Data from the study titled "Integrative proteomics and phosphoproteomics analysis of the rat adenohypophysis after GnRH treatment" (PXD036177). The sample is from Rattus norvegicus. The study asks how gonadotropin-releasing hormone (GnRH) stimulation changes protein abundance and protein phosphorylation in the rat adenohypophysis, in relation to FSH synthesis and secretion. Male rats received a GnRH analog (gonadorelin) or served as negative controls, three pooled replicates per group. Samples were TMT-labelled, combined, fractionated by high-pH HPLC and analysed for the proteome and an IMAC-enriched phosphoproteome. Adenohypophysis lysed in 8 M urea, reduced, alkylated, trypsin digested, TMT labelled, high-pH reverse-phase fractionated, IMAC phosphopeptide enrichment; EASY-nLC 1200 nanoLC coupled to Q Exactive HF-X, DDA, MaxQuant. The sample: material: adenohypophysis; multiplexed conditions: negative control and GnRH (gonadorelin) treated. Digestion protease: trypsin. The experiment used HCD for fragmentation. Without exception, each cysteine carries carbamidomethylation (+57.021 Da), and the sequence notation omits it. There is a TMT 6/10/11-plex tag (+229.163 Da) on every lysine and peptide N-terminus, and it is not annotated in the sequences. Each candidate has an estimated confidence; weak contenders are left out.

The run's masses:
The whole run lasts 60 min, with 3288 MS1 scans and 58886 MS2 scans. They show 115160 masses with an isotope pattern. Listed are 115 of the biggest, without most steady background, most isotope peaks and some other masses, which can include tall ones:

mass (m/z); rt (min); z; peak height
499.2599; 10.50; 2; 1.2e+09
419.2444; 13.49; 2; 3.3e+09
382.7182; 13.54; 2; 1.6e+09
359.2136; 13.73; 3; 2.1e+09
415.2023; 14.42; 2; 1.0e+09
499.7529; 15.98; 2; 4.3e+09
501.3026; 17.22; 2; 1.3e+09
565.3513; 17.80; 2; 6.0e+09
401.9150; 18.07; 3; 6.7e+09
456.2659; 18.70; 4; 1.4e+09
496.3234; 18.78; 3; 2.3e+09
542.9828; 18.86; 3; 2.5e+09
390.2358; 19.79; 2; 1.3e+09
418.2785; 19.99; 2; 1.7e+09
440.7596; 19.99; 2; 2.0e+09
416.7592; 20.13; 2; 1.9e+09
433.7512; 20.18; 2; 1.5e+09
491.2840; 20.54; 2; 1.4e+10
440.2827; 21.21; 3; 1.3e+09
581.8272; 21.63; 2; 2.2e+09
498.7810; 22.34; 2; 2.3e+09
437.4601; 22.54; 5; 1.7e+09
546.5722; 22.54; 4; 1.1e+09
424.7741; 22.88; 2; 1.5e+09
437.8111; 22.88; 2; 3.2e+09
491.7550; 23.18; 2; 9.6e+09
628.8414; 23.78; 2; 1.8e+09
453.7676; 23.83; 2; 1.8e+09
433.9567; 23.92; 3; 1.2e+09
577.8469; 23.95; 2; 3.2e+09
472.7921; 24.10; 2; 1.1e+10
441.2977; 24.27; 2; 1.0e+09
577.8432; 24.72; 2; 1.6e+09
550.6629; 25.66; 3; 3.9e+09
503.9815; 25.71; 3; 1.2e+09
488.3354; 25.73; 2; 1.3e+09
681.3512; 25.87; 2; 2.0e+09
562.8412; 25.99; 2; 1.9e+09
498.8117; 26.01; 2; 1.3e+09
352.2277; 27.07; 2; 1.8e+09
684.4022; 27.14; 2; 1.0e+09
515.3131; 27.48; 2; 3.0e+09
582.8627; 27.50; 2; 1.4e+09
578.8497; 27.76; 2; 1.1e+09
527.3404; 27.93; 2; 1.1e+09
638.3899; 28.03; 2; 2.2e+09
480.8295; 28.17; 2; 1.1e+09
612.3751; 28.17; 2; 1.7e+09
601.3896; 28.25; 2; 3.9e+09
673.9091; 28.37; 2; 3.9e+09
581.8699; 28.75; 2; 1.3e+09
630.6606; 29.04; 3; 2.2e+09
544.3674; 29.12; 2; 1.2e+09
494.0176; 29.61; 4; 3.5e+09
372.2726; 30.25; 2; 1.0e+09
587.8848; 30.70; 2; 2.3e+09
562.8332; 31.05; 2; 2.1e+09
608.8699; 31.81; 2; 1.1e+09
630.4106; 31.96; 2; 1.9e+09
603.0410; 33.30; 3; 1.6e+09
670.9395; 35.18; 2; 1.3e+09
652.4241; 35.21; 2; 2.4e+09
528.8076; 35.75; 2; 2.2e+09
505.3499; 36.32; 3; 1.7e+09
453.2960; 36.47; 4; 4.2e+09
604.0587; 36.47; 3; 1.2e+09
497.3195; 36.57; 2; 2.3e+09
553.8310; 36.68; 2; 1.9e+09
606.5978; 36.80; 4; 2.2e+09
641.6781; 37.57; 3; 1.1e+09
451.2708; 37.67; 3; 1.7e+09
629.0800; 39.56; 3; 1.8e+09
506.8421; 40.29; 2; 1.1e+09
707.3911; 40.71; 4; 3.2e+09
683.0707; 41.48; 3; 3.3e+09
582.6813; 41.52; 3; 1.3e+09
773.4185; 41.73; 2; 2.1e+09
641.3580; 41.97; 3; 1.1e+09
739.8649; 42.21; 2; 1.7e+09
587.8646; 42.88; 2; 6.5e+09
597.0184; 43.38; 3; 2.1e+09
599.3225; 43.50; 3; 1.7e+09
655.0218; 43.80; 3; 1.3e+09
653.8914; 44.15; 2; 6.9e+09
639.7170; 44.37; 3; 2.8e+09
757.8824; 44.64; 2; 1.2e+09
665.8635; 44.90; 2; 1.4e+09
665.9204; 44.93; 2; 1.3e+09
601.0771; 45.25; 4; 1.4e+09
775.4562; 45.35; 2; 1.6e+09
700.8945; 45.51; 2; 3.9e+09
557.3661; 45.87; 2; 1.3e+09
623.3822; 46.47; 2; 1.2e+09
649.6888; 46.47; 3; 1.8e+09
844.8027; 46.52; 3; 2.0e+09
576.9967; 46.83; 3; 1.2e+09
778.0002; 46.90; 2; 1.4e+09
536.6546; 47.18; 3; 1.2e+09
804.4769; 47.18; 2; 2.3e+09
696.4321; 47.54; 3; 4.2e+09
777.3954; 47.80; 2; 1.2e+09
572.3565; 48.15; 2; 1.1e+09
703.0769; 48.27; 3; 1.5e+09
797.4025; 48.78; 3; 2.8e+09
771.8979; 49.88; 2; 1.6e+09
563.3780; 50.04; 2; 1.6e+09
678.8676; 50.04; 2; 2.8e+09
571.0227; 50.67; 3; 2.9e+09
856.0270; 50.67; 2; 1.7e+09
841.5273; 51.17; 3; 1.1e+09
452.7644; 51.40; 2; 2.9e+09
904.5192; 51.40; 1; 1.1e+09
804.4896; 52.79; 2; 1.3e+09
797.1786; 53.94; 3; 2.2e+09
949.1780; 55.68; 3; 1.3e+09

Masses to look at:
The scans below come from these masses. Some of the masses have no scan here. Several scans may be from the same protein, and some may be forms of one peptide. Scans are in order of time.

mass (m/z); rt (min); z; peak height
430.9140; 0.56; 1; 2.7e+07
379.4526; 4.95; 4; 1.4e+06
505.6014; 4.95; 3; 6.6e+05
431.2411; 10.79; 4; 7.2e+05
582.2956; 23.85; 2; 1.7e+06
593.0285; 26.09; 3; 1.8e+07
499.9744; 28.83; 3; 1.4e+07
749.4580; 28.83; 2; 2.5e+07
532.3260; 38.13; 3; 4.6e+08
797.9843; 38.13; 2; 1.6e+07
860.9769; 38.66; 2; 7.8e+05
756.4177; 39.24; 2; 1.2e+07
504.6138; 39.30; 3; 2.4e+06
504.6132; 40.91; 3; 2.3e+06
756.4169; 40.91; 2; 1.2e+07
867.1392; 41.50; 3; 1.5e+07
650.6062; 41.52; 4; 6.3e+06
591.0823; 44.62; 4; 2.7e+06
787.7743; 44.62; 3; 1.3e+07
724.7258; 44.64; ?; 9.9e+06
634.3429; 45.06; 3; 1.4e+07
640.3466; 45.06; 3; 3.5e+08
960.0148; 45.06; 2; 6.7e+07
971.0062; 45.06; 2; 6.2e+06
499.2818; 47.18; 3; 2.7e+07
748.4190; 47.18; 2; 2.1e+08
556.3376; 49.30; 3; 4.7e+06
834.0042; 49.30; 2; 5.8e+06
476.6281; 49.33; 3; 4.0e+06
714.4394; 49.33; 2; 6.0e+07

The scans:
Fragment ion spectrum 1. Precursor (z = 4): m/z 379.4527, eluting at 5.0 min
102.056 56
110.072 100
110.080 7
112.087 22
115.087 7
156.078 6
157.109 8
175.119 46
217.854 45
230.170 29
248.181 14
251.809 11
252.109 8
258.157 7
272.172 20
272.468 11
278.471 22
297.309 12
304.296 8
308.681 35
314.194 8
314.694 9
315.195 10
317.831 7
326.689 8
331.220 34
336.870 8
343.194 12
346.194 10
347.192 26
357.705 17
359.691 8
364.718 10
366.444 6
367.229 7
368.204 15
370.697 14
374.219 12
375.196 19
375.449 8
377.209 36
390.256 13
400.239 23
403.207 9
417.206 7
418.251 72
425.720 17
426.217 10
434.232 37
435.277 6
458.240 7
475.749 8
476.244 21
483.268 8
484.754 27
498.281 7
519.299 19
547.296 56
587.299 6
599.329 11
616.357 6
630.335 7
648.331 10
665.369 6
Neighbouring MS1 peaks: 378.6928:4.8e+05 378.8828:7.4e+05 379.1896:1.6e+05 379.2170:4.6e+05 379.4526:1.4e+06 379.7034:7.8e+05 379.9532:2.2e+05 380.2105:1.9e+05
Fragment ions:
y1	175.119
y2	272.172
y4^2	258.157
y5	616.357
y5^2	308.681
y6^2	377.209
y6^3	251.809
y7^2	434.232
y8^2	484.754
b1	331.220
b2	418.251
b3	547.296
b4	648.331
y1-H2O	157.109
y4-NH3	498.281
y5-NH3	599.329
y6-H2O^2	368.204
y7-NH3^2	425.720
y8-H2O^2	475.749
y8-NH3^2	476.244
b2-H2O	400.239
b4-H2O	630.335
a2	390.256
a3	519.299
precursor-NH3^4	375.196
internal NH	252.109
imm E	102.056
imm H	110.072
imm R-NH3	112.087
intact tag	230.170
precursor-NH3^4 isotope	375.449
What it could be:
#1 TSETNHTSRPR	firm, 99%
Source protein: RING1 and YY1 binding protein (LOC120102351, A0ABK0M3Z6)

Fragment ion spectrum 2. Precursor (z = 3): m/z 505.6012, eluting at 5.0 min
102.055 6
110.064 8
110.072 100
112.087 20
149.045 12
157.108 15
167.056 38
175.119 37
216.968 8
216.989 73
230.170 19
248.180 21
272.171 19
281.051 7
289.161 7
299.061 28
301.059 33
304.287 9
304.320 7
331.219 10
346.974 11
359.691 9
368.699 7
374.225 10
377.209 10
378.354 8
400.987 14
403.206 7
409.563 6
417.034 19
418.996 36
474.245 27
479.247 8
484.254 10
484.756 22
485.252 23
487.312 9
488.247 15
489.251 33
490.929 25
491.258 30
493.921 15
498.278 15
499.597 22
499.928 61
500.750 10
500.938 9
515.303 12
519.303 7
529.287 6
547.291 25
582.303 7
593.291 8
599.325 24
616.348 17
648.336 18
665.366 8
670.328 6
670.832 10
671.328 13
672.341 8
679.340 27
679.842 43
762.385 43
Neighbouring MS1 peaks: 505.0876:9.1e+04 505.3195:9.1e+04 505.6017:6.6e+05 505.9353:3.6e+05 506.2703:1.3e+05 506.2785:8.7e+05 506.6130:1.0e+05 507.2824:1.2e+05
Same neutral mass as scan 1, at another charge and at about the same time. The peaks in common include scan 1's b1, b3, b4, y1, y2, y5, y6^2 and y8^2.
Fragment ions:
y1	175.119
y2	272.171
y4	515.303
y5	616.348
y6^2	377.209
y8^2	484.756
b1	331.219
b3	547.291
b4	648.336
b5	762.385
b7^2	500.750
b10^2	670.832
y1-H2O	157.108
y4-NH3	498.278
y5-NH3	599.325
y6-NH3^2	368.699
b3-H2O	529.287
a3	519.303
precursor-H2O^3	499.597
precursor-NH3^3	499.928
imm E	102.055
imm H	110.072
imm R-NH3	112.087
intact tag	230.170
b10^2 isotope	671.328
What it could be:
#1 TSETNHTSRPR	firm, 99%
Source protein: RING1 and YY1 binding protein (LOC120102351, A0ABK0M3Z6)

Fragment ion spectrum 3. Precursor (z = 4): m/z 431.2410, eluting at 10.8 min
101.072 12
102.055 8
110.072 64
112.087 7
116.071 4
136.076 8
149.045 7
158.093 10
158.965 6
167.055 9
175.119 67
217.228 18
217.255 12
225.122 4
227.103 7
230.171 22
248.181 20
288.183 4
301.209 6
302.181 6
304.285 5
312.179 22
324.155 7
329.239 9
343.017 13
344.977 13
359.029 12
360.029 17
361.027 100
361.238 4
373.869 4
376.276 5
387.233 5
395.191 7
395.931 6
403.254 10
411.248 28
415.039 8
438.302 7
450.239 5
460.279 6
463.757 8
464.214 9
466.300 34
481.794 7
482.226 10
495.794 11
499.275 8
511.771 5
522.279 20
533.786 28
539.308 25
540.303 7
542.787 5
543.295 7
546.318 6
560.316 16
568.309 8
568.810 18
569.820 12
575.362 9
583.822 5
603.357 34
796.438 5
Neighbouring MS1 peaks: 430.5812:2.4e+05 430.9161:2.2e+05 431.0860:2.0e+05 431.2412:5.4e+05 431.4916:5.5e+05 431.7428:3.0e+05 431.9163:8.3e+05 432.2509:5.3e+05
Fragment ions:
y1	175.119
y2	312.179
y3	411.248
y4	539.308
y7	796.438
y9^2	511.771
y10^3	373.869
b1	329.239
b2	466.300
b3	603.357
b3^2	302.181
b6^2	463.757
b7^2	499.275
b8^2	542.787
y1-NH3	158.093
y4-NH3	522.279
b8-H2O^2	533.786
a2	438.302
a3	575.362
internal PE	227.103
internal PPE	324.155
internal PPEA	395.191
internal PPEAS	482.226
imm Q	101.072
imm E	102.055
imm H	110.072
imm R-NH3	112.087
intact tag	230.171
What it could be:
#1 VHHPPEASVQVHR	firm, 99%
Source protein: Latent transforming growth factor beta binding protein 3 (Ltbp3, A0A8I6AVC5)

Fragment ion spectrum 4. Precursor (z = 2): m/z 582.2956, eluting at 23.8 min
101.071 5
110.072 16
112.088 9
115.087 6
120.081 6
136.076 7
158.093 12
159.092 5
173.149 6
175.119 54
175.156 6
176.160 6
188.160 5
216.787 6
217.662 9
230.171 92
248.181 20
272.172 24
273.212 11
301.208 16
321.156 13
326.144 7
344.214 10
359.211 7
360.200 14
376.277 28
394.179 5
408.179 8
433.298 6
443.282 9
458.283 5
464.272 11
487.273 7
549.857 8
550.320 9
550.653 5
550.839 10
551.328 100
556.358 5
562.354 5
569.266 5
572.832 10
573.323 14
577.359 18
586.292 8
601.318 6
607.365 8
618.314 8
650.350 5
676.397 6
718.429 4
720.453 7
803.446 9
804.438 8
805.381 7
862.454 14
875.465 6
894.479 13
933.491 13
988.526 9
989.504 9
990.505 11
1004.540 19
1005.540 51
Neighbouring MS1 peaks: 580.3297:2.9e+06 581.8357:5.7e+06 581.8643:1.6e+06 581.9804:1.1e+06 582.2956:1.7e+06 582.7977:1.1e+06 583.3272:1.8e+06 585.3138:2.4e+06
Fragment ions:
y1	175.119
y3	360.200
y6	805.381
b1	359.211
b2	458.283
b3	618.314
y1-NH3	158.093
imm Q	101.071
imm R-NH3	112.088
imm W	159.092
intact tag	230.171
What it could be:
#1 EVCWGQR	tentative, 55%
Source protein: Latent transforming growth factor beta binding protein 3 (Ltbp3, A0A8I6AVC5), if the peptide is right

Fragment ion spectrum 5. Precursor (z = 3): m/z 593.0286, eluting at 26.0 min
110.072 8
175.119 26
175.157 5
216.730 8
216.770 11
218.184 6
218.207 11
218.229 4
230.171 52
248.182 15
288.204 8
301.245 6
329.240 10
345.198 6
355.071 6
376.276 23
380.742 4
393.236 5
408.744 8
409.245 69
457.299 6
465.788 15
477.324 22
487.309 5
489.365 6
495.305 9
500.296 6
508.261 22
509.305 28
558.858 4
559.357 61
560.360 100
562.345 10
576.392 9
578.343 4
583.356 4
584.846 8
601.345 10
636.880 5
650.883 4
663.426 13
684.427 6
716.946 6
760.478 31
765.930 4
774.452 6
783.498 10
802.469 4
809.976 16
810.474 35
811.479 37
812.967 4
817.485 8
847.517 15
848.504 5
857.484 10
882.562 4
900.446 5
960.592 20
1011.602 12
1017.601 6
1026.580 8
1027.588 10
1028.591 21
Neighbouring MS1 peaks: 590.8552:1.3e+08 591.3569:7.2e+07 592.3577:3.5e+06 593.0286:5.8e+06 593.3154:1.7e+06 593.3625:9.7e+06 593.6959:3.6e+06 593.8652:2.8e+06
Fragment ions:
y1	376.276
y2	477.324
y3	576.392
y4	663.426
y5	760.478
y5^2	380.742
y6	847.517
y7	960.592
y9^2	716.946
b1	345.198
b3	817.485
b3^2	409.245
b4^2	465.788
b5	1017.601
b5^2	509.305
b7^2	601.345
b8^2	650.883
b5-H2O^2	500.296
intact tag	230.171
What it could be:
#1 DKDISPSVTK	firm, 99%
Source protein: RING1 and YY1 binding protein (LOC120102351, A0ABK0M3Z6)

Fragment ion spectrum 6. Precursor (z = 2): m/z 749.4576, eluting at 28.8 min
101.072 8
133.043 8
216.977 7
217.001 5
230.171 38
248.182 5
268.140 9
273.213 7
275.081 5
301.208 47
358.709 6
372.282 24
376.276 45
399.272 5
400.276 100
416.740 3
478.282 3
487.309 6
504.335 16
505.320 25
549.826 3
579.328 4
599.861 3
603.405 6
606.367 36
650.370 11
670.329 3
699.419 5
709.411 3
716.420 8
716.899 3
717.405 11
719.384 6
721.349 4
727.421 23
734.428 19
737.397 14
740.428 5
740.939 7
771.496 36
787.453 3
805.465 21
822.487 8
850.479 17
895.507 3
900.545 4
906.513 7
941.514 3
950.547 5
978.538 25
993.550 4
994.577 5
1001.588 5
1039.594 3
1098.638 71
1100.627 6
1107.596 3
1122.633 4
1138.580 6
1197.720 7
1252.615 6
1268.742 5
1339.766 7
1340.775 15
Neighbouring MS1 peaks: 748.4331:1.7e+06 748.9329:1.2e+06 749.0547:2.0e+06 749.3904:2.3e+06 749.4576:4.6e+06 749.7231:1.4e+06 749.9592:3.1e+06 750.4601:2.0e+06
Fragment ions:
y1	376.276
y2	504.335
y3	603.405
y5	771.496
y6	900.545
y7	1001.588
y8	1098.638
y8^2	549.826
y9	1197.720
b1	301.208
b2	400.276
b5	727.421
b7	895.507
b8	994.577
b9	1122.633
y2-NH3	487.309
b5-H2O	709.411
a1	273.213
a2	372.282
precursor-NH3^2	740.939
imm Q	101.072
intact tag	230.171
What it could be:
#1 AVPTEPAVQK	firm, 99%
Source protein: Adenosine 3'-phospho 5'-phosphosulfate transporter 1 (Slc35b2, F7FLA1)

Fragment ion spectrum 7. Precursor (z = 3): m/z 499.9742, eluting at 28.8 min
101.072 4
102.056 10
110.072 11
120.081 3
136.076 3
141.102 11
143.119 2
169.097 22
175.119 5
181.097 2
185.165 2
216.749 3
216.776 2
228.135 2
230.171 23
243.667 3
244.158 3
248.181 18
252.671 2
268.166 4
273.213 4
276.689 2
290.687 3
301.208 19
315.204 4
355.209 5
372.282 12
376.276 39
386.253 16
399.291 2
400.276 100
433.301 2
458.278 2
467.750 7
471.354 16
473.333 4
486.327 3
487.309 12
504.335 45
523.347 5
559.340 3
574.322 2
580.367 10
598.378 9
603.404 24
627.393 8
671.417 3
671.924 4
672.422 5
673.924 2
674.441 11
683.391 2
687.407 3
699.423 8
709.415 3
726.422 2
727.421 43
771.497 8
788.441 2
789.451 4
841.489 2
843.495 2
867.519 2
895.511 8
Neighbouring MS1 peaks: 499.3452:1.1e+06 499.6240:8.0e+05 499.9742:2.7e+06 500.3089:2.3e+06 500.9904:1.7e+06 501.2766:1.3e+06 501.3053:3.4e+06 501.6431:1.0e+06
The same neutral mass as scan 6, at another charge and at about the same time. Shared peaks include scan 6's b1, b2, b5, b7, y1, y2, y3 and y5.
Fragment ions:
y1	376.276
y2	504.335
y2^2	252.671
y3	603.404
y4	674.441
y5	771.497
y5^2	386.253
b1	301.208
b2	400.276
b4	598.378
b5	727.421
b7	895.511
y2-H2O	486.327
y2-NH3	487.309
y2-NH3^2	244.158
b4-H2O	580.367
b5-H2O	709.415
a1	273.213
a2	372.282
a5	699.423
a7	867.519
internal PA-CO	141.102
internal PA	169.097
internal VQ	228.135
internal PAV	268.166
imm Q	101.072
imm E	102.056
intact tag	230.171
What it could be:
#1 AVPTEPAVQK	firm, 99%
Source protein: Adenosine 3'-phospho 5'-phosphosulfate transporter 1 (Slc35b2, F7FLA1)

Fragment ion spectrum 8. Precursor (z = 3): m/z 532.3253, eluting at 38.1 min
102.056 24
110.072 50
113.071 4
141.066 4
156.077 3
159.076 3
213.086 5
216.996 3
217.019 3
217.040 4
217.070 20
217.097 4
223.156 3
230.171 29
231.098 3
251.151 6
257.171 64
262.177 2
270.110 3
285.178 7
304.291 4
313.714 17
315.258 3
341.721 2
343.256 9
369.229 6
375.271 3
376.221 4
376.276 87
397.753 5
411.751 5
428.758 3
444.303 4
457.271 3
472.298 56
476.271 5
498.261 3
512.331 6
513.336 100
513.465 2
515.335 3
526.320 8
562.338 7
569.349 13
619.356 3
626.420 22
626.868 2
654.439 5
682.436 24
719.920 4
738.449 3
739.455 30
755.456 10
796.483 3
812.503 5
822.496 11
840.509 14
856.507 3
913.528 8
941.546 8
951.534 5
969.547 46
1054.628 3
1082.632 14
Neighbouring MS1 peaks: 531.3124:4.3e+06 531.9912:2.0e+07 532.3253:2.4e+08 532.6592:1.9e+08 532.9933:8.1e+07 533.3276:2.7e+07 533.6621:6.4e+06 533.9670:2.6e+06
Fragment ions:
y1	376.276
y2	513.336
y2^2	257.171
y3	626.420
y3^2	313.714
y4	755.456
y5	856.507
y5^2	428.758
y6	913.528
y6^2	457.271
y8^2	562.338
b1	343.256
b2	472.298
b3	569.349
b4	682.436
b5	739.455
b6	840.509
b7	969.547
b8	1082.632
y4-H2O^2	369.229
b6-H2O	822.496
b7-H2O	951.534
a1	315.258
a2	444.303
a4	654.439
a7	941.546
precursor-H2O^3	526.320
internal GT-H2O	141.066
internal GT	159.076
internal TE-H2O	213.086
internal LH-CO	223.156
internal TE	231.098
internal LH	251.151
imm E	102.056
imm H	110.072
intact tag	230.171
What it could be:
#1 LEPLGTELHK	firm, 99%
Source protein: Apolipoprotein A-I (Apoa1, P04639)

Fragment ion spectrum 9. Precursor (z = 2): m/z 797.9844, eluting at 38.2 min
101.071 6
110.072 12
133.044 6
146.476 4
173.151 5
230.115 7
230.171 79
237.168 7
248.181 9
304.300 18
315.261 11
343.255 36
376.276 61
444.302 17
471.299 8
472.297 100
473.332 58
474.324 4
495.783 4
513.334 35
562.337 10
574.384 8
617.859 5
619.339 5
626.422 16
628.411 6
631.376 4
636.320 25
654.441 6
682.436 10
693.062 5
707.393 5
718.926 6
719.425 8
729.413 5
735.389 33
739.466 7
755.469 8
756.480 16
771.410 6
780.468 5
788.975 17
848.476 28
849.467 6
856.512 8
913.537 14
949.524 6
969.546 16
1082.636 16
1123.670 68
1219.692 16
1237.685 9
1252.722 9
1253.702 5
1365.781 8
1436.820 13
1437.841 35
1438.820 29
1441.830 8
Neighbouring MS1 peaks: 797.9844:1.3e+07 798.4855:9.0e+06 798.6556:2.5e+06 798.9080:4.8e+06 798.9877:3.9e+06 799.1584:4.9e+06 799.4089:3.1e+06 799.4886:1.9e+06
Same neutral mass as scan 8, at another charge and at about the same time. The peaks in common include that scan's b8, y1, y2, y3, y4, y5, y6 and y8^2.
Fragment ions:
y1	376.276
y2	513.334
y3	626.422
y4	755.469
y5	856.512
y6	913.537
y8	1123.670
y8^2	562.337
y9	1252.722
b1	343.255
b2	472.297
b4	682.436
b5	739.466
b7	969.546
b8	1082.636
b9	1219.692
y9-H2O^2	617.859
a1	315.261
a2	444.302
a4	654.441
precursor-H2O^2	788.975
imm H	110.072
intact tag	230.171
What it could be:
#1 LEPLGTELHK	firm, 99%
Source protein: Apolipoprotein A-I (Apoa1, P04639)

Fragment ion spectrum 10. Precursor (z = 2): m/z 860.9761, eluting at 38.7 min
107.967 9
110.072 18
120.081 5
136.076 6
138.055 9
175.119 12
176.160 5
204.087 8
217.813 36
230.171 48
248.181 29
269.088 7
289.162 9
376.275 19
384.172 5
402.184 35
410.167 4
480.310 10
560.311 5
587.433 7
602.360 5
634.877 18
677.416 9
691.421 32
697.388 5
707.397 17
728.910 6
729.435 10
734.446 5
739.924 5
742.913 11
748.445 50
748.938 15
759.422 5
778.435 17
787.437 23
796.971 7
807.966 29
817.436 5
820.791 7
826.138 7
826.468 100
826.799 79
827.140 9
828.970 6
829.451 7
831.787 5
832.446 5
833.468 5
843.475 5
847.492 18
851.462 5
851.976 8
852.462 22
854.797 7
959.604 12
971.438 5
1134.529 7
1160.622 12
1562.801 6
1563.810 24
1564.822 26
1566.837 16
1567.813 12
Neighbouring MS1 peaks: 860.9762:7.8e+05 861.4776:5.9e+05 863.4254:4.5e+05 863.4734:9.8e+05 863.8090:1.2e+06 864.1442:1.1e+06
Fragment ions: -
What it could be: not identified

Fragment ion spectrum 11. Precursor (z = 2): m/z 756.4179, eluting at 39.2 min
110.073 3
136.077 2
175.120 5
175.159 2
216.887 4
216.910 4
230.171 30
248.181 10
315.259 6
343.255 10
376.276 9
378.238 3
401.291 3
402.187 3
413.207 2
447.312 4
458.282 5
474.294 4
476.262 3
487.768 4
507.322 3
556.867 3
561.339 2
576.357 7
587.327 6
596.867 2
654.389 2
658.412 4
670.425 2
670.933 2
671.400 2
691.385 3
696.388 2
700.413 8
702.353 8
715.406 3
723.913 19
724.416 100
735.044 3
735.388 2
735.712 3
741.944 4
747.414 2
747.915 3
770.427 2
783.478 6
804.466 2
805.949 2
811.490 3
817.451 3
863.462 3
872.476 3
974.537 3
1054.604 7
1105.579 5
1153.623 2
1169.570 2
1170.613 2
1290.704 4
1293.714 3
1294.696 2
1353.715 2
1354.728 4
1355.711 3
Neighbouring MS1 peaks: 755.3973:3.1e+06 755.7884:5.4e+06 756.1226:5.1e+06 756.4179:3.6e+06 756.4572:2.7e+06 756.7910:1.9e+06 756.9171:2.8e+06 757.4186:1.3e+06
Fragment ions:
y1	376.276
y2	447.312
y3	576.357
y4	691.385
y5	804.466
y6^2	476.262
y8	1169.570
b1	343.255
b2	474.294
y7-CH4SO	974.537
y8-CH4SO	1105.579
b6-CH4SO	872.476
a1	315.259
precursor-CH4SO^2	724.416
precursor-H2O^2	747.414
intact tag	230.171
precursor-H2O^2 isotope	747.915
What it could be:
#1 IMSM[+15.9949]IDEAK	good, 90%
Source protein: Apolipoprotein A-I (Apoa1, P04639)

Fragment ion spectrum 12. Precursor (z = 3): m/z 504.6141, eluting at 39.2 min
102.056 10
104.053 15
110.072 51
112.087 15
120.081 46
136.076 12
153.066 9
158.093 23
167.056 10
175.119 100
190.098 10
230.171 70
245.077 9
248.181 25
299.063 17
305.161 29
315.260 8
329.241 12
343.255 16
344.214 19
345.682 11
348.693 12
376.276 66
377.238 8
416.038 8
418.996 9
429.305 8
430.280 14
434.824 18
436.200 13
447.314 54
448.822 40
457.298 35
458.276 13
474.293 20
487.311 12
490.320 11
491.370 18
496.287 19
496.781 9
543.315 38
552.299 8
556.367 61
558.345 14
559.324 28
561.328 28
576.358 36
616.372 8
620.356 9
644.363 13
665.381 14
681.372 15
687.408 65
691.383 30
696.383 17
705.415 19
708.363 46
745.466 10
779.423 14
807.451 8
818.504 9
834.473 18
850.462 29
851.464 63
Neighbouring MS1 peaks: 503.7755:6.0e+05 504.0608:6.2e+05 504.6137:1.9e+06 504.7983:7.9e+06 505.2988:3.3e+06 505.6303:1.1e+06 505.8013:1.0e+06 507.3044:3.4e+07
The same neutral mass as scan 11, at another charge and at about the same time. Shared peaks include that scan's b1, b2, y1, y2, y3 and y4.
Fragment ions:
y1	376.276
y2	447.314
y3	576.358
y4	691.383
b1	343.255
b2	474.293
b3	561.328
b4	708.363
y2-H2O	429.305
y3-H2O	558.345
y3-NH3	559.324
b3-H2O	543.315
b4-CH4SO	644.363
a1	315.260
imm E	102.056
imm M	104.053
intact tag	230.171
What it could be:
#1 IMSM[+15.9949]IDEAK	firm, 99%
Source protein: Apolipoprotein A-I (Apoa1, P04639)

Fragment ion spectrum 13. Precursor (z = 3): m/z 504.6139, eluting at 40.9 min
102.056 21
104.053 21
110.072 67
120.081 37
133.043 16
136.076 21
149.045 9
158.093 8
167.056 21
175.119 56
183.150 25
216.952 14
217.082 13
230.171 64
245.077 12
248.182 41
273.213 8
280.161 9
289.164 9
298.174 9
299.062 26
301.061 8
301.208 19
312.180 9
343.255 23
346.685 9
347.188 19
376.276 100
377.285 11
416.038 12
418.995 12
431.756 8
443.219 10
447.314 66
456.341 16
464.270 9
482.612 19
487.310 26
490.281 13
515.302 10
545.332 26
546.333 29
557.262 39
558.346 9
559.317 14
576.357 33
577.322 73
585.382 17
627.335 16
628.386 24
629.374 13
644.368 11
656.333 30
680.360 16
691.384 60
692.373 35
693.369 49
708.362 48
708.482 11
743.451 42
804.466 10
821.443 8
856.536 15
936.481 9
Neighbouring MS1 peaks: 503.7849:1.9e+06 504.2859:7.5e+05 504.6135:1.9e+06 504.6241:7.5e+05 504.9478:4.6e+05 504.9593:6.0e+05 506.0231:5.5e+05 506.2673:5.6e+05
The same precursor as scan 12, but 2 min later. A modification may sit on another residue here, which would move the fragments between the two sites. Shared peaks include that scan's b1, b4, y1, y2, y3 and y4.
Fragment ions:
y1	376.276
y2	447.314
y3	576.357
y4	691.384
y5	804.466
b1	343.255
b3	577.322
b4	708.362
b5	821.443
b6	936.481
y3-H2O	558.346
b3-H2O	559.317
b4-CH4SO	644.368
imm E	102.056
imm M	104.053
intact tag	230.171
What it could be:
#1 IM[+15.9949]SMIDEAK	firm, 99%
Source protein: Apolipoprotein A-I (Apoa1, P04639)

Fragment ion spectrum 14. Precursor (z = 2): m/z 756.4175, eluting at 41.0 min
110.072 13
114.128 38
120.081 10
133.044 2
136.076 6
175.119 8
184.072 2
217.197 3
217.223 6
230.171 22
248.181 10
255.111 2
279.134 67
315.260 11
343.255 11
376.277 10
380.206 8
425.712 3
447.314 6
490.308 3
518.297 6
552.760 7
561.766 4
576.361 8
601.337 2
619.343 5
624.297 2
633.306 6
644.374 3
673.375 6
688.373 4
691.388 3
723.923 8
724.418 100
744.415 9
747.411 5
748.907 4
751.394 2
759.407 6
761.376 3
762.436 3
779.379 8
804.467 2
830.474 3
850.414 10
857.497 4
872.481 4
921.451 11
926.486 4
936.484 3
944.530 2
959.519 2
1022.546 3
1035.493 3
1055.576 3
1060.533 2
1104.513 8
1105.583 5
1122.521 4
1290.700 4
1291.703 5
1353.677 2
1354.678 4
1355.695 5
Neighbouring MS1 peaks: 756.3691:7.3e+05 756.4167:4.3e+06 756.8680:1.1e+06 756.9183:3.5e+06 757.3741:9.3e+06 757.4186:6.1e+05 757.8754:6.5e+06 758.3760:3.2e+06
Same neutral mass as scan 12, in a different charge state, but 2 min later. A modification may sit on another residue here, which would move the fragments between the two sites. The peaks in common include scan 12's b1, y1, y2, y3 and y4.
Fragment ions:
y1	376.277
y2	447.314
y3	576.361
y4	691.388
y5	804.467
y7	1022.546
b1	343.255
b6	936.484
y4-H2O	673.375
y8-CH4SO	1105.583
b6-CH4SO	872.481
a1	315.260
precursor-CH4SO^2	724.418
precursor-H2O^2	747.411
intact tag	230.171
What it could be:
#1 IM[+15.9949]SMIDEAK	good, 85%
Source protein: Apolipoprotein A-I (Apoa1, P04639)

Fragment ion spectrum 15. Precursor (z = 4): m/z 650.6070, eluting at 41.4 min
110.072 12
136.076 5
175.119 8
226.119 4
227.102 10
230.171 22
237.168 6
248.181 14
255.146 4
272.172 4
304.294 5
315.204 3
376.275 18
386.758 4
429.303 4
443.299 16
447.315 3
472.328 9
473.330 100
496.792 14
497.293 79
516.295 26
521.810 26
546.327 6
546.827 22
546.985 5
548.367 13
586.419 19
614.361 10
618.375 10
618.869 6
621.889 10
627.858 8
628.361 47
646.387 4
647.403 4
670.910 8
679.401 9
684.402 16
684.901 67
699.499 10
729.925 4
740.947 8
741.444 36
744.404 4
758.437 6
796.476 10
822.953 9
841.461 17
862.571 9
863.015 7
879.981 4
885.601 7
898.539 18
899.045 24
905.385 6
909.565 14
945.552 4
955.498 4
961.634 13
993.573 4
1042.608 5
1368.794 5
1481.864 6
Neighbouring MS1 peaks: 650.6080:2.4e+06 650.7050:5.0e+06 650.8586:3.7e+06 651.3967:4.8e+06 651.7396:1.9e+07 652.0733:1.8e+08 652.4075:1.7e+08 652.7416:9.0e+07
Fragment ions:
y1	175.119
y2	272.172
y4	516.295
y6	744.404
y7	841.461
y8	955.498
b3^2	386.758
b4	885.601
b4^2	443.299
b6^2	548.367
b7^2	621.889
b8^2	679.401
b9^2	729.925
b10^2	758.437
b11^2	822.953
b12^2	879.981
y2-NH3	255.146
intact tag	230.171
What it could be:
#1 KANIPIM[+15.9949]DTGENPEVPFPR	firm, 99%
Source protein: V-type proton ATPase 116 kDa subunit a 1 (Atp6v0a1, P25286)

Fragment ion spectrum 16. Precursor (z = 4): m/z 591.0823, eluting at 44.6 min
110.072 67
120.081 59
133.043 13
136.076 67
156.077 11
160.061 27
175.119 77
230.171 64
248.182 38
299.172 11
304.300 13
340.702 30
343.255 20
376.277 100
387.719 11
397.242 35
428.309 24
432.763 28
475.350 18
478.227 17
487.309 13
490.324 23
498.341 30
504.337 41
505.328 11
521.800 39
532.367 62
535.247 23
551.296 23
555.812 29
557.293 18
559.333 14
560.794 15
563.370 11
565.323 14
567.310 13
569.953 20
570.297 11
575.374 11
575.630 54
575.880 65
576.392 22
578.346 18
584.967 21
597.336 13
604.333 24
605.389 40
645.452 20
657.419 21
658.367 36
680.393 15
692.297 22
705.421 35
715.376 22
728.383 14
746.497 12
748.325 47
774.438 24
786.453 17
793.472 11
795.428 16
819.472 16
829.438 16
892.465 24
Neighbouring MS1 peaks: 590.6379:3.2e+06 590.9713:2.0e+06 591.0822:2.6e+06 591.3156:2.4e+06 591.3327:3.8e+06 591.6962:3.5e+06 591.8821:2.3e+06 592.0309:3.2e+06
Fragment ions:
y1	376.277
y2	504.337
y3	605.389
y5	819.472
b7^2	521.800
b8^2	578.346
b9^2	658.367
b10^2	715.376
b12^2	829.438
y2-NH3	487.309
b3-H2O	559.333
imm H	110.072
imm C(cam)	133.043
imm Y	136.076
intact tag	230.171
What it could be:
#1 AIYHTLNLCNIDVTQK	firm, 99%
Source protein: V-type proton ATPase 116 kDa subunit a 1 (Atp6v0a1, P25286)
Probable co-eluting peptide: EHALLAYTLGVK/3 at m/z 591.69, with y2 475.350, y3 532.367, b3 567.310, y4 645.452, b4 680.393, y5 746.497

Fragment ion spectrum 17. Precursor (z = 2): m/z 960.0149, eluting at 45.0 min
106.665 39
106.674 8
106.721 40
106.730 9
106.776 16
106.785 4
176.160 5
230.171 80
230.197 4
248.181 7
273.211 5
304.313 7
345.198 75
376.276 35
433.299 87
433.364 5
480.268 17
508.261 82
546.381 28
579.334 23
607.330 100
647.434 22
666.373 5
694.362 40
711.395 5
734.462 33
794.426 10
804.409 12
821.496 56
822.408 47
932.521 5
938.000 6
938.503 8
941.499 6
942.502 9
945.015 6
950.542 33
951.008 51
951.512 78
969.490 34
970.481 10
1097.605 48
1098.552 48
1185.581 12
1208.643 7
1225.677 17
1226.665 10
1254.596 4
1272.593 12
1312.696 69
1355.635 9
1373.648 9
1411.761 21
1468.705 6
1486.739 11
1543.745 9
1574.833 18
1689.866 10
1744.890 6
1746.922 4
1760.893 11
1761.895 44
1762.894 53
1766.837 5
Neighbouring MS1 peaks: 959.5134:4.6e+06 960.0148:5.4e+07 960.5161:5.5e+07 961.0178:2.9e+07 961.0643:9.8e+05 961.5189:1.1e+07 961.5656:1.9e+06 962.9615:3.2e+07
Fragment ions:
y1	376.276
y2	433.299
y3	546.381
y4	647.434
y5	734.462
y6	821.496
y7	950.542
y8	1097.605
y9	1225.677
y10	1312.696
y11	1411.761
y12	1574.833
b1	345.198
b2	508.261
b3	607.330
b4	694.362
b6	969.490
b8	1185.581
b9	1272.593
b10	1373.648
b11	1486.739
b12	1543.745
y7-H2O	932.521
y9-NH3	1208.643
b5-H2O	804.409
b9-H2O	1254.596
b10-H2O	1355.635
b11-H2O	1468.705
a2	480.268
a3	579.334
a6	941.499
precursor-H2O^2	951.008
precursor-NH3^2	951.512
intact tag	230.171
What it could be:
#1 DYVSQFESSTLGK	firm, 99%
Source protein: Apolipoprotein A-I (Apoa1, P04639)

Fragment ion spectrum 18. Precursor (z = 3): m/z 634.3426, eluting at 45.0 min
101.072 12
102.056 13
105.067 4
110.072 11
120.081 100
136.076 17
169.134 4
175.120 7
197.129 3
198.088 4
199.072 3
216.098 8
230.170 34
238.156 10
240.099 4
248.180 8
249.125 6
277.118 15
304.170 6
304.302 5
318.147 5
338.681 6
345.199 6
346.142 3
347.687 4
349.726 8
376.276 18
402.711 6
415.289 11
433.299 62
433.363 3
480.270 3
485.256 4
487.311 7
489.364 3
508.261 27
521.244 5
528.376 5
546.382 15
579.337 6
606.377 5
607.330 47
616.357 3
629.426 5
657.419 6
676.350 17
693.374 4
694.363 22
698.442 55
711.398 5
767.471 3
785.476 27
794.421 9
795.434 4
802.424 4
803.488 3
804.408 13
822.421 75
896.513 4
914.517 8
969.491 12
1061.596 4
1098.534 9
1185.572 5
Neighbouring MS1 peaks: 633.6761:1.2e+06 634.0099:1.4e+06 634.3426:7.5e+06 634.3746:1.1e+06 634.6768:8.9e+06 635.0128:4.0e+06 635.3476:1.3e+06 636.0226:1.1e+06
Against scan 17, the neutral mass is about 18.01 Da lighter. Shared peaks include scan 17's b2, b3, b4, b6, b8, y1, y2 and y3. Moved by the same mass: that scan's y4 to 629.426, y6 to 803.488.
Fragment ions:
y1	376.276
y2	433.299
y3	546.382
y4	629.426
y6	803.488
b1	345.199
b2	508.261
b3	607.330
b4	694.363
b5	822.421
b6	969.491
b7	1098.534
b8	1185.572
y2-H2O	415.289
y5-H2O	698.442
y5-H2O^2	349.726
y6-H2O	785.476
y7-H2O	914.517
y8-H2O	1061.596
b4-H2O	676.350
b5-H2O	804.408
a2	480.270
a3	579.337
internal T[-18.0106]L-CO	169.134
internal T[-18.0106]L	197.129
internal SQ-H2O	198.088
internal SQ	216.098
internal FE-CO	249.125
internal FE	277.118
imm Q	101.072
imm E	102.056
imm F	120.081
imm Y	136.076
intact tag	230.170
What it could be:
#1 DYVSQFESST[-18.0106]LGK	fair, 80%
#2 DYVSQFESS[-18.0106]TLGK	speculative, 5%
Source protein: Apolipoprotein A-I (Apoa1, P04639)

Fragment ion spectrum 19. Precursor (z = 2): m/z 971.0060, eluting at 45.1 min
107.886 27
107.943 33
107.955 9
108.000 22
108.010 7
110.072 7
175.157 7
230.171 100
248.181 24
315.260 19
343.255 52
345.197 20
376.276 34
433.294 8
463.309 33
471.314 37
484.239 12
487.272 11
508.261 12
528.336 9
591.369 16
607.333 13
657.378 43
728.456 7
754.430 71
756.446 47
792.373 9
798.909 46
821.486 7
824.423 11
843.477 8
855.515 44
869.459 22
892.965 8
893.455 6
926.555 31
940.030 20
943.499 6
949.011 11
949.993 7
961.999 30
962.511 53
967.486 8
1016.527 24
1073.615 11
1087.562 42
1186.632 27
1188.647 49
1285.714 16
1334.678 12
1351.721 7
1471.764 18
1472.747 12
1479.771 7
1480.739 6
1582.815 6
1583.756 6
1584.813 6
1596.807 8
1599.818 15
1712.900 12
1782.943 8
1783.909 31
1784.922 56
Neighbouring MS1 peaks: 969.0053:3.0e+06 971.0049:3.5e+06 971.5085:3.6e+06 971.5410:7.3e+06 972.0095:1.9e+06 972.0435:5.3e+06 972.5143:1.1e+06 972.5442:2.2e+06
Fragment ions:
y1	376.276
y2	433.294
y6	821.486
y10	1334.678
y12	1596.807
y12^2	798.909
b1	345.197
b2	508.261
b3	607.333
precursor-H2O^2	961.999
intact tag	230.171
What it could be:
#1 DYVSQFESSTLGK plus a sodium ion in place of a proton (+21.982 Da), site not determined	tentative, 40%
Source protein: Apolipoprotein A-I (Apoa1, P04639), if the peptide is right

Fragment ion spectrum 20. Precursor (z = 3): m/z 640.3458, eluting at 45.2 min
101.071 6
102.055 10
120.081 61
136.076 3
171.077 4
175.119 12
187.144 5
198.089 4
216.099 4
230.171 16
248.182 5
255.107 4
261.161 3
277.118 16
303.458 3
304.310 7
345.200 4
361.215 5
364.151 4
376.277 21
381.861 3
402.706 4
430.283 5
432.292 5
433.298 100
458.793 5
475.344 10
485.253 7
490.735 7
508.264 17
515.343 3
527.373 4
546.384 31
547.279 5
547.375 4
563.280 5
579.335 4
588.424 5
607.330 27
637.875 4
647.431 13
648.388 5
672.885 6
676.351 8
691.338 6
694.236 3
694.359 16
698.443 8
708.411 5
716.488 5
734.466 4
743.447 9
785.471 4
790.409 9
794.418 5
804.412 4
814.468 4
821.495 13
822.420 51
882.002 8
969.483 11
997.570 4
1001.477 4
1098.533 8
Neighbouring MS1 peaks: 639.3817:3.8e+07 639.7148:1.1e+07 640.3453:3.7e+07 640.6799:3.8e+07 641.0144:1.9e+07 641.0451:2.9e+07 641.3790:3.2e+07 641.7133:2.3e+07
Same neutral mass as scan 17, in a different charge state and at about the same time. The peaks in common include that scan's b4, b6, y1, y2, y3, y4, y5 and y6.
Fragment ions:
y1	376.277
y2	433.298
y3	546.384
y4	647.431
y5	734.466
y6	821.495
b1	345.200
b2	508.264
b3	607.330
b4	694.359
b5	822.420
b6	969.483
b7	1098.533
b4-H2O	676.351
b5-H2O	804.412
a3	579.335
internal SQ-H2O	198.089
internal SQ	216.099
internal FE	277.118
internal FES	364.151
imm Q	101.071
imm E	102.055
imm F	120.081
imm Y	136.076
intact tag	230.171
What it could be:
#1 DYVSQFESSTLGK	firm, 99%
Source protein: Apolipoprotein A-I (Apoa1, P04639)

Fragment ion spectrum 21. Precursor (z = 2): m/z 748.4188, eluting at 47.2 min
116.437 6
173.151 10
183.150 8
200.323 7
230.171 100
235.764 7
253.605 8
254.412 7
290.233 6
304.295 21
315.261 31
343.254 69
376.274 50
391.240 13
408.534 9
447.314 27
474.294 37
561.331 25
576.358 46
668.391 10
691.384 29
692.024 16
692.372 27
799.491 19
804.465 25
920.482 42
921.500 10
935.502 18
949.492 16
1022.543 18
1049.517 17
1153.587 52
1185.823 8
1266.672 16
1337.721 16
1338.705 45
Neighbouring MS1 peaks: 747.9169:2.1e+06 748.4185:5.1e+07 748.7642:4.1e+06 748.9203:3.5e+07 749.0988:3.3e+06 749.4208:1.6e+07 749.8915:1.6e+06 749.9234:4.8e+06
Against scan 13, this peptide measures about 16.00 Da lighter. Shared peaks include scan 13's b1, y1, y2, y3, y4 and y5. Shifted by that mass: scan 13's b3 to 561.331, b4 to 692.372, b6 to 920.482.
Fragment ions:
y1	376.274
y2	447.314
y3	576.358
y4	691.384
y5	804.465
y6	935.502
y7	1022.543
y8	1153.587
b1	343.254
b2	474.294
b3	561.331
b4	692.372
b6	920.482
b7	1049.517
a1	315.261
intact tag	230.171
What it could be:
#1 IMSMIDEAK	firm, 99%
Source protein: Apolipoprotein A-I (Apoa1, P04639)

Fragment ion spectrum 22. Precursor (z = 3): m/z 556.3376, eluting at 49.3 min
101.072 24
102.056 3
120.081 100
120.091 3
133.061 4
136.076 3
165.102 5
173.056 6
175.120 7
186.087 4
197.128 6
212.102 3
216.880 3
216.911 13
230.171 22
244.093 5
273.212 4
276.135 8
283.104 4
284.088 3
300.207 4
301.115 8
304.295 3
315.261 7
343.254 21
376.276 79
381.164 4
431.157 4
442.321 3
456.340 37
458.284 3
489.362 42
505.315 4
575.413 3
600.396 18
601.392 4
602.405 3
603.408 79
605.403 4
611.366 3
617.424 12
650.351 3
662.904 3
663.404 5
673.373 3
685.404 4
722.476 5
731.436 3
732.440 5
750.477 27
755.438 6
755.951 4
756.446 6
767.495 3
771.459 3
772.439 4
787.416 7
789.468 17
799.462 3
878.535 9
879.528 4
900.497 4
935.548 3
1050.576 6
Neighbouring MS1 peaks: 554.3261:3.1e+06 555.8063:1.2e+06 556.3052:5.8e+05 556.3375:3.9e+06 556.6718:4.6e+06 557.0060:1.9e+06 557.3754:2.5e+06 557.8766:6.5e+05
Fragment ions:
y1	376.276
y2	489.362
y3	617.424
y4	732.440
y5	789.468
b1	343.254
b2	456.340
b3	603.408
b4	750.477
b5	878.535
b6	935.548
b7	1050.576
y3-NH3	600.396
y5-H2O	771.459
y5-NH3	772.439
y6-NH3	900.497
a1	315.261
a3	575.413
internal GD	173.056
internal QG	186.087
internal DQ	244.093
internal FQ	276.135
internal QGD	301.115
imm Q	101.072
imm F	120.081
intact tag	230.171
What it could be:
#1 IIFFQGDQLK	firm, 99%
Source protein: V-type proton ATPase 116 kDa subunit a 1 (Atp6v0a1, P25286)

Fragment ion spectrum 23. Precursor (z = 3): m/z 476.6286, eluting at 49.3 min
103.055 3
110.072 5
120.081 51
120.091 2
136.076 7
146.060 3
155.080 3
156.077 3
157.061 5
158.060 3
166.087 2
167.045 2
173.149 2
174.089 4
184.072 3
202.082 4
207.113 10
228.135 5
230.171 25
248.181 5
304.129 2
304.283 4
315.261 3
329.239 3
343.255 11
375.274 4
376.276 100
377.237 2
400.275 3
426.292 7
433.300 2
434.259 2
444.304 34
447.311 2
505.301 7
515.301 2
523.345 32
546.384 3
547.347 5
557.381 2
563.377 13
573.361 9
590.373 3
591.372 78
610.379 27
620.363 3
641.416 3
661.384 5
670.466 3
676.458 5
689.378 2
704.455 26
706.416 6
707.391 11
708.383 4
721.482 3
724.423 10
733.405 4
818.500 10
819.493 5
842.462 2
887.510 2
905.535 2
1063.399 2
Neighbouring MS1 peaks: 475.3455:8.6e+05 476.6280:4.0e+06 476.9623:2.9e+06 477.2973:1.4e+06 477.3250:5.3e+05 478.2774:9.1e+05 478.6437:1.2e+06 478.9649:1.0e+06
Fragment ions:
y1	376.276
y2	523.345
y3	610.379
y4	724.423
b1	343.255
b2	444.304
b3	591.372
b4	704.455
b5	818.500
b6	905.535
y4-H2O	706.416
y4-NH3	707.391
y5-H2O	819.493
b2-H2O	426.292
b3-H2O	573.361
b6-H2O	887.510
a1	315.261
a3	563.377
a4	676.458
internal NS-CO	174.089
internal NS-H2O	184.072
internal NS	202.082
internal LN	228.135
imm F	120.081
intact tag	230.171
What it could be:
#1 LTFLNSFK	firm, 99%
Source protein: V-type proton ATPase 116 kDa subunit a 1 (Atp6v0a1, P25286)

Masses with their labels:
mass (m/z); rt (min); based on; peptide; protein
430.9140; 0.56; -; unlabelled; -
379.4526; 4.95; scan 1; TSETNHTSRPR; RING1 and YY1 binding protein (A0ABK0M3Z6)
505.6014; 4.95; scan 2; TSETNHTSRPR; RING1 and YY1 binding protein (A0ABK0M3Z6)
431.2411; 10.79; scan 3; VHHPPEASVQVHR; Ltbp3
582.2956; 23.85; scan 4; EVCWGQR (uncertain); Ltbp3, if the peptide is right
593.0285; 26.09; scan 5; DKDISPSVTK; RING1 and YY1 binding protein (A0ABK0M3Z6)
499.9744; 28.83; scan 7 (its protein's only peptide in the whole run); AVPTEPAVQK; Slc35b2 (rests on one peptide)
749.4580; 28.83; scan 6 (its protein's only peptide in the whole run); AVPTEPAVQK; Slc35b2 (rests on one peptide)
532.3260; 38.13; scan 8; LEPLGTELHK; Apoa1
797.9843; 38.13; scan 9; LEPLGTELHK; Apoa1
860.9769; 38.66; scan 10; unlabelled; -
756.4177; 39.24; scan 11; IMSM[+15.9949]IDEAK; Apoa1
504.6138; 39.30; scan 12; IMSM[+15.9949]IDEAK; Apoa1
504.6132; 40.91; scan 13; IM[+15.9949]SMIDEAK; Apoa1
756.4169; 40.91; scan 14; IM[+15.9949]SMIDEAK; Apoa1
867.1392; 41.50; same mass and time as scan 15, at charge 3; KANIPIM[+15.9949]DTGENPEVPFPR; Atp6v0a1
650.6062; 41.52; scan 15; KANIPIM[+15.9949]DTGENPEVPFPR; Atp6v0a1
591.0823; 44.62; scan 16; AIYHTLNLCNIDVTQK; Atp6v0a1
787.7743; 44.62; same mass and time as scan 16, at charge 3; AIYHTLNLCNIDVTQK; Atp6v0a1
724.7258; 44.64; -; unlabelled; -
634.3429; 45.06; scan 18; DYVSQFESST[-18.0106]LGK (site uncertain); Apoa1
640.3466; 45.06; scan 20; DYVSQFESSTLGK; Apoa1
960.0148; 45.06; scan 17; DYVSQFESSTLGK; Apoa1
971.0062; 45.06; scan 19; DYVSQFESSTLGK with a sodium ion in place of a proton (+21.982 Da) (unlocalised) (only a guess); Apoa1, if the peptide is right
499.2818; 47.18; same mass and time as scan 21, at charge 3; IMSMIDEAK; Apoa1
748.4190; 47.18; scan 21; IMSMIDEAK; Apoa1
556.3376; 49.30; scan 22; IIFFQGDQLK; Atp6v0a1
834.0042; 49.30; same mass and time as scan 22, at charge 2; IIFFQGDQLK; Atp6v0a1
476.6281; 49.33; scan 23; LTFLNSFK; Atp6v0a1
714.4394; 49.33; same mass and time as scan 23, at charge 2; LTFLNSFK; Atp6v0a1

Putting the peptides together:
- Scans 1, 2 and 5: 2 peptides of RING1 and YY1 binding protein (LOC120102351, A0ABK0M3Z6). These scans cover residues 180-189 and 222-232 of its 313 residues.
- Scans 8, 9, 11, 12, 13, 14, 17, 18, 20 and 21: 3 peptides of Apolipoprotein A-I (Apoa1, P04639). These scans cover residues 51-63, 142-151 and 246-254 of its 259 residues. Scan 19 may belong here too.
- Scans 15, 16, 22 and 23: 4 peptides of V-type proton ATPase 116 kDa subunit a 1 (Atp6v0a1, P25286). These scans cover residues 74-92, 221-230, 302-317 and 530-537 of its 838 residues.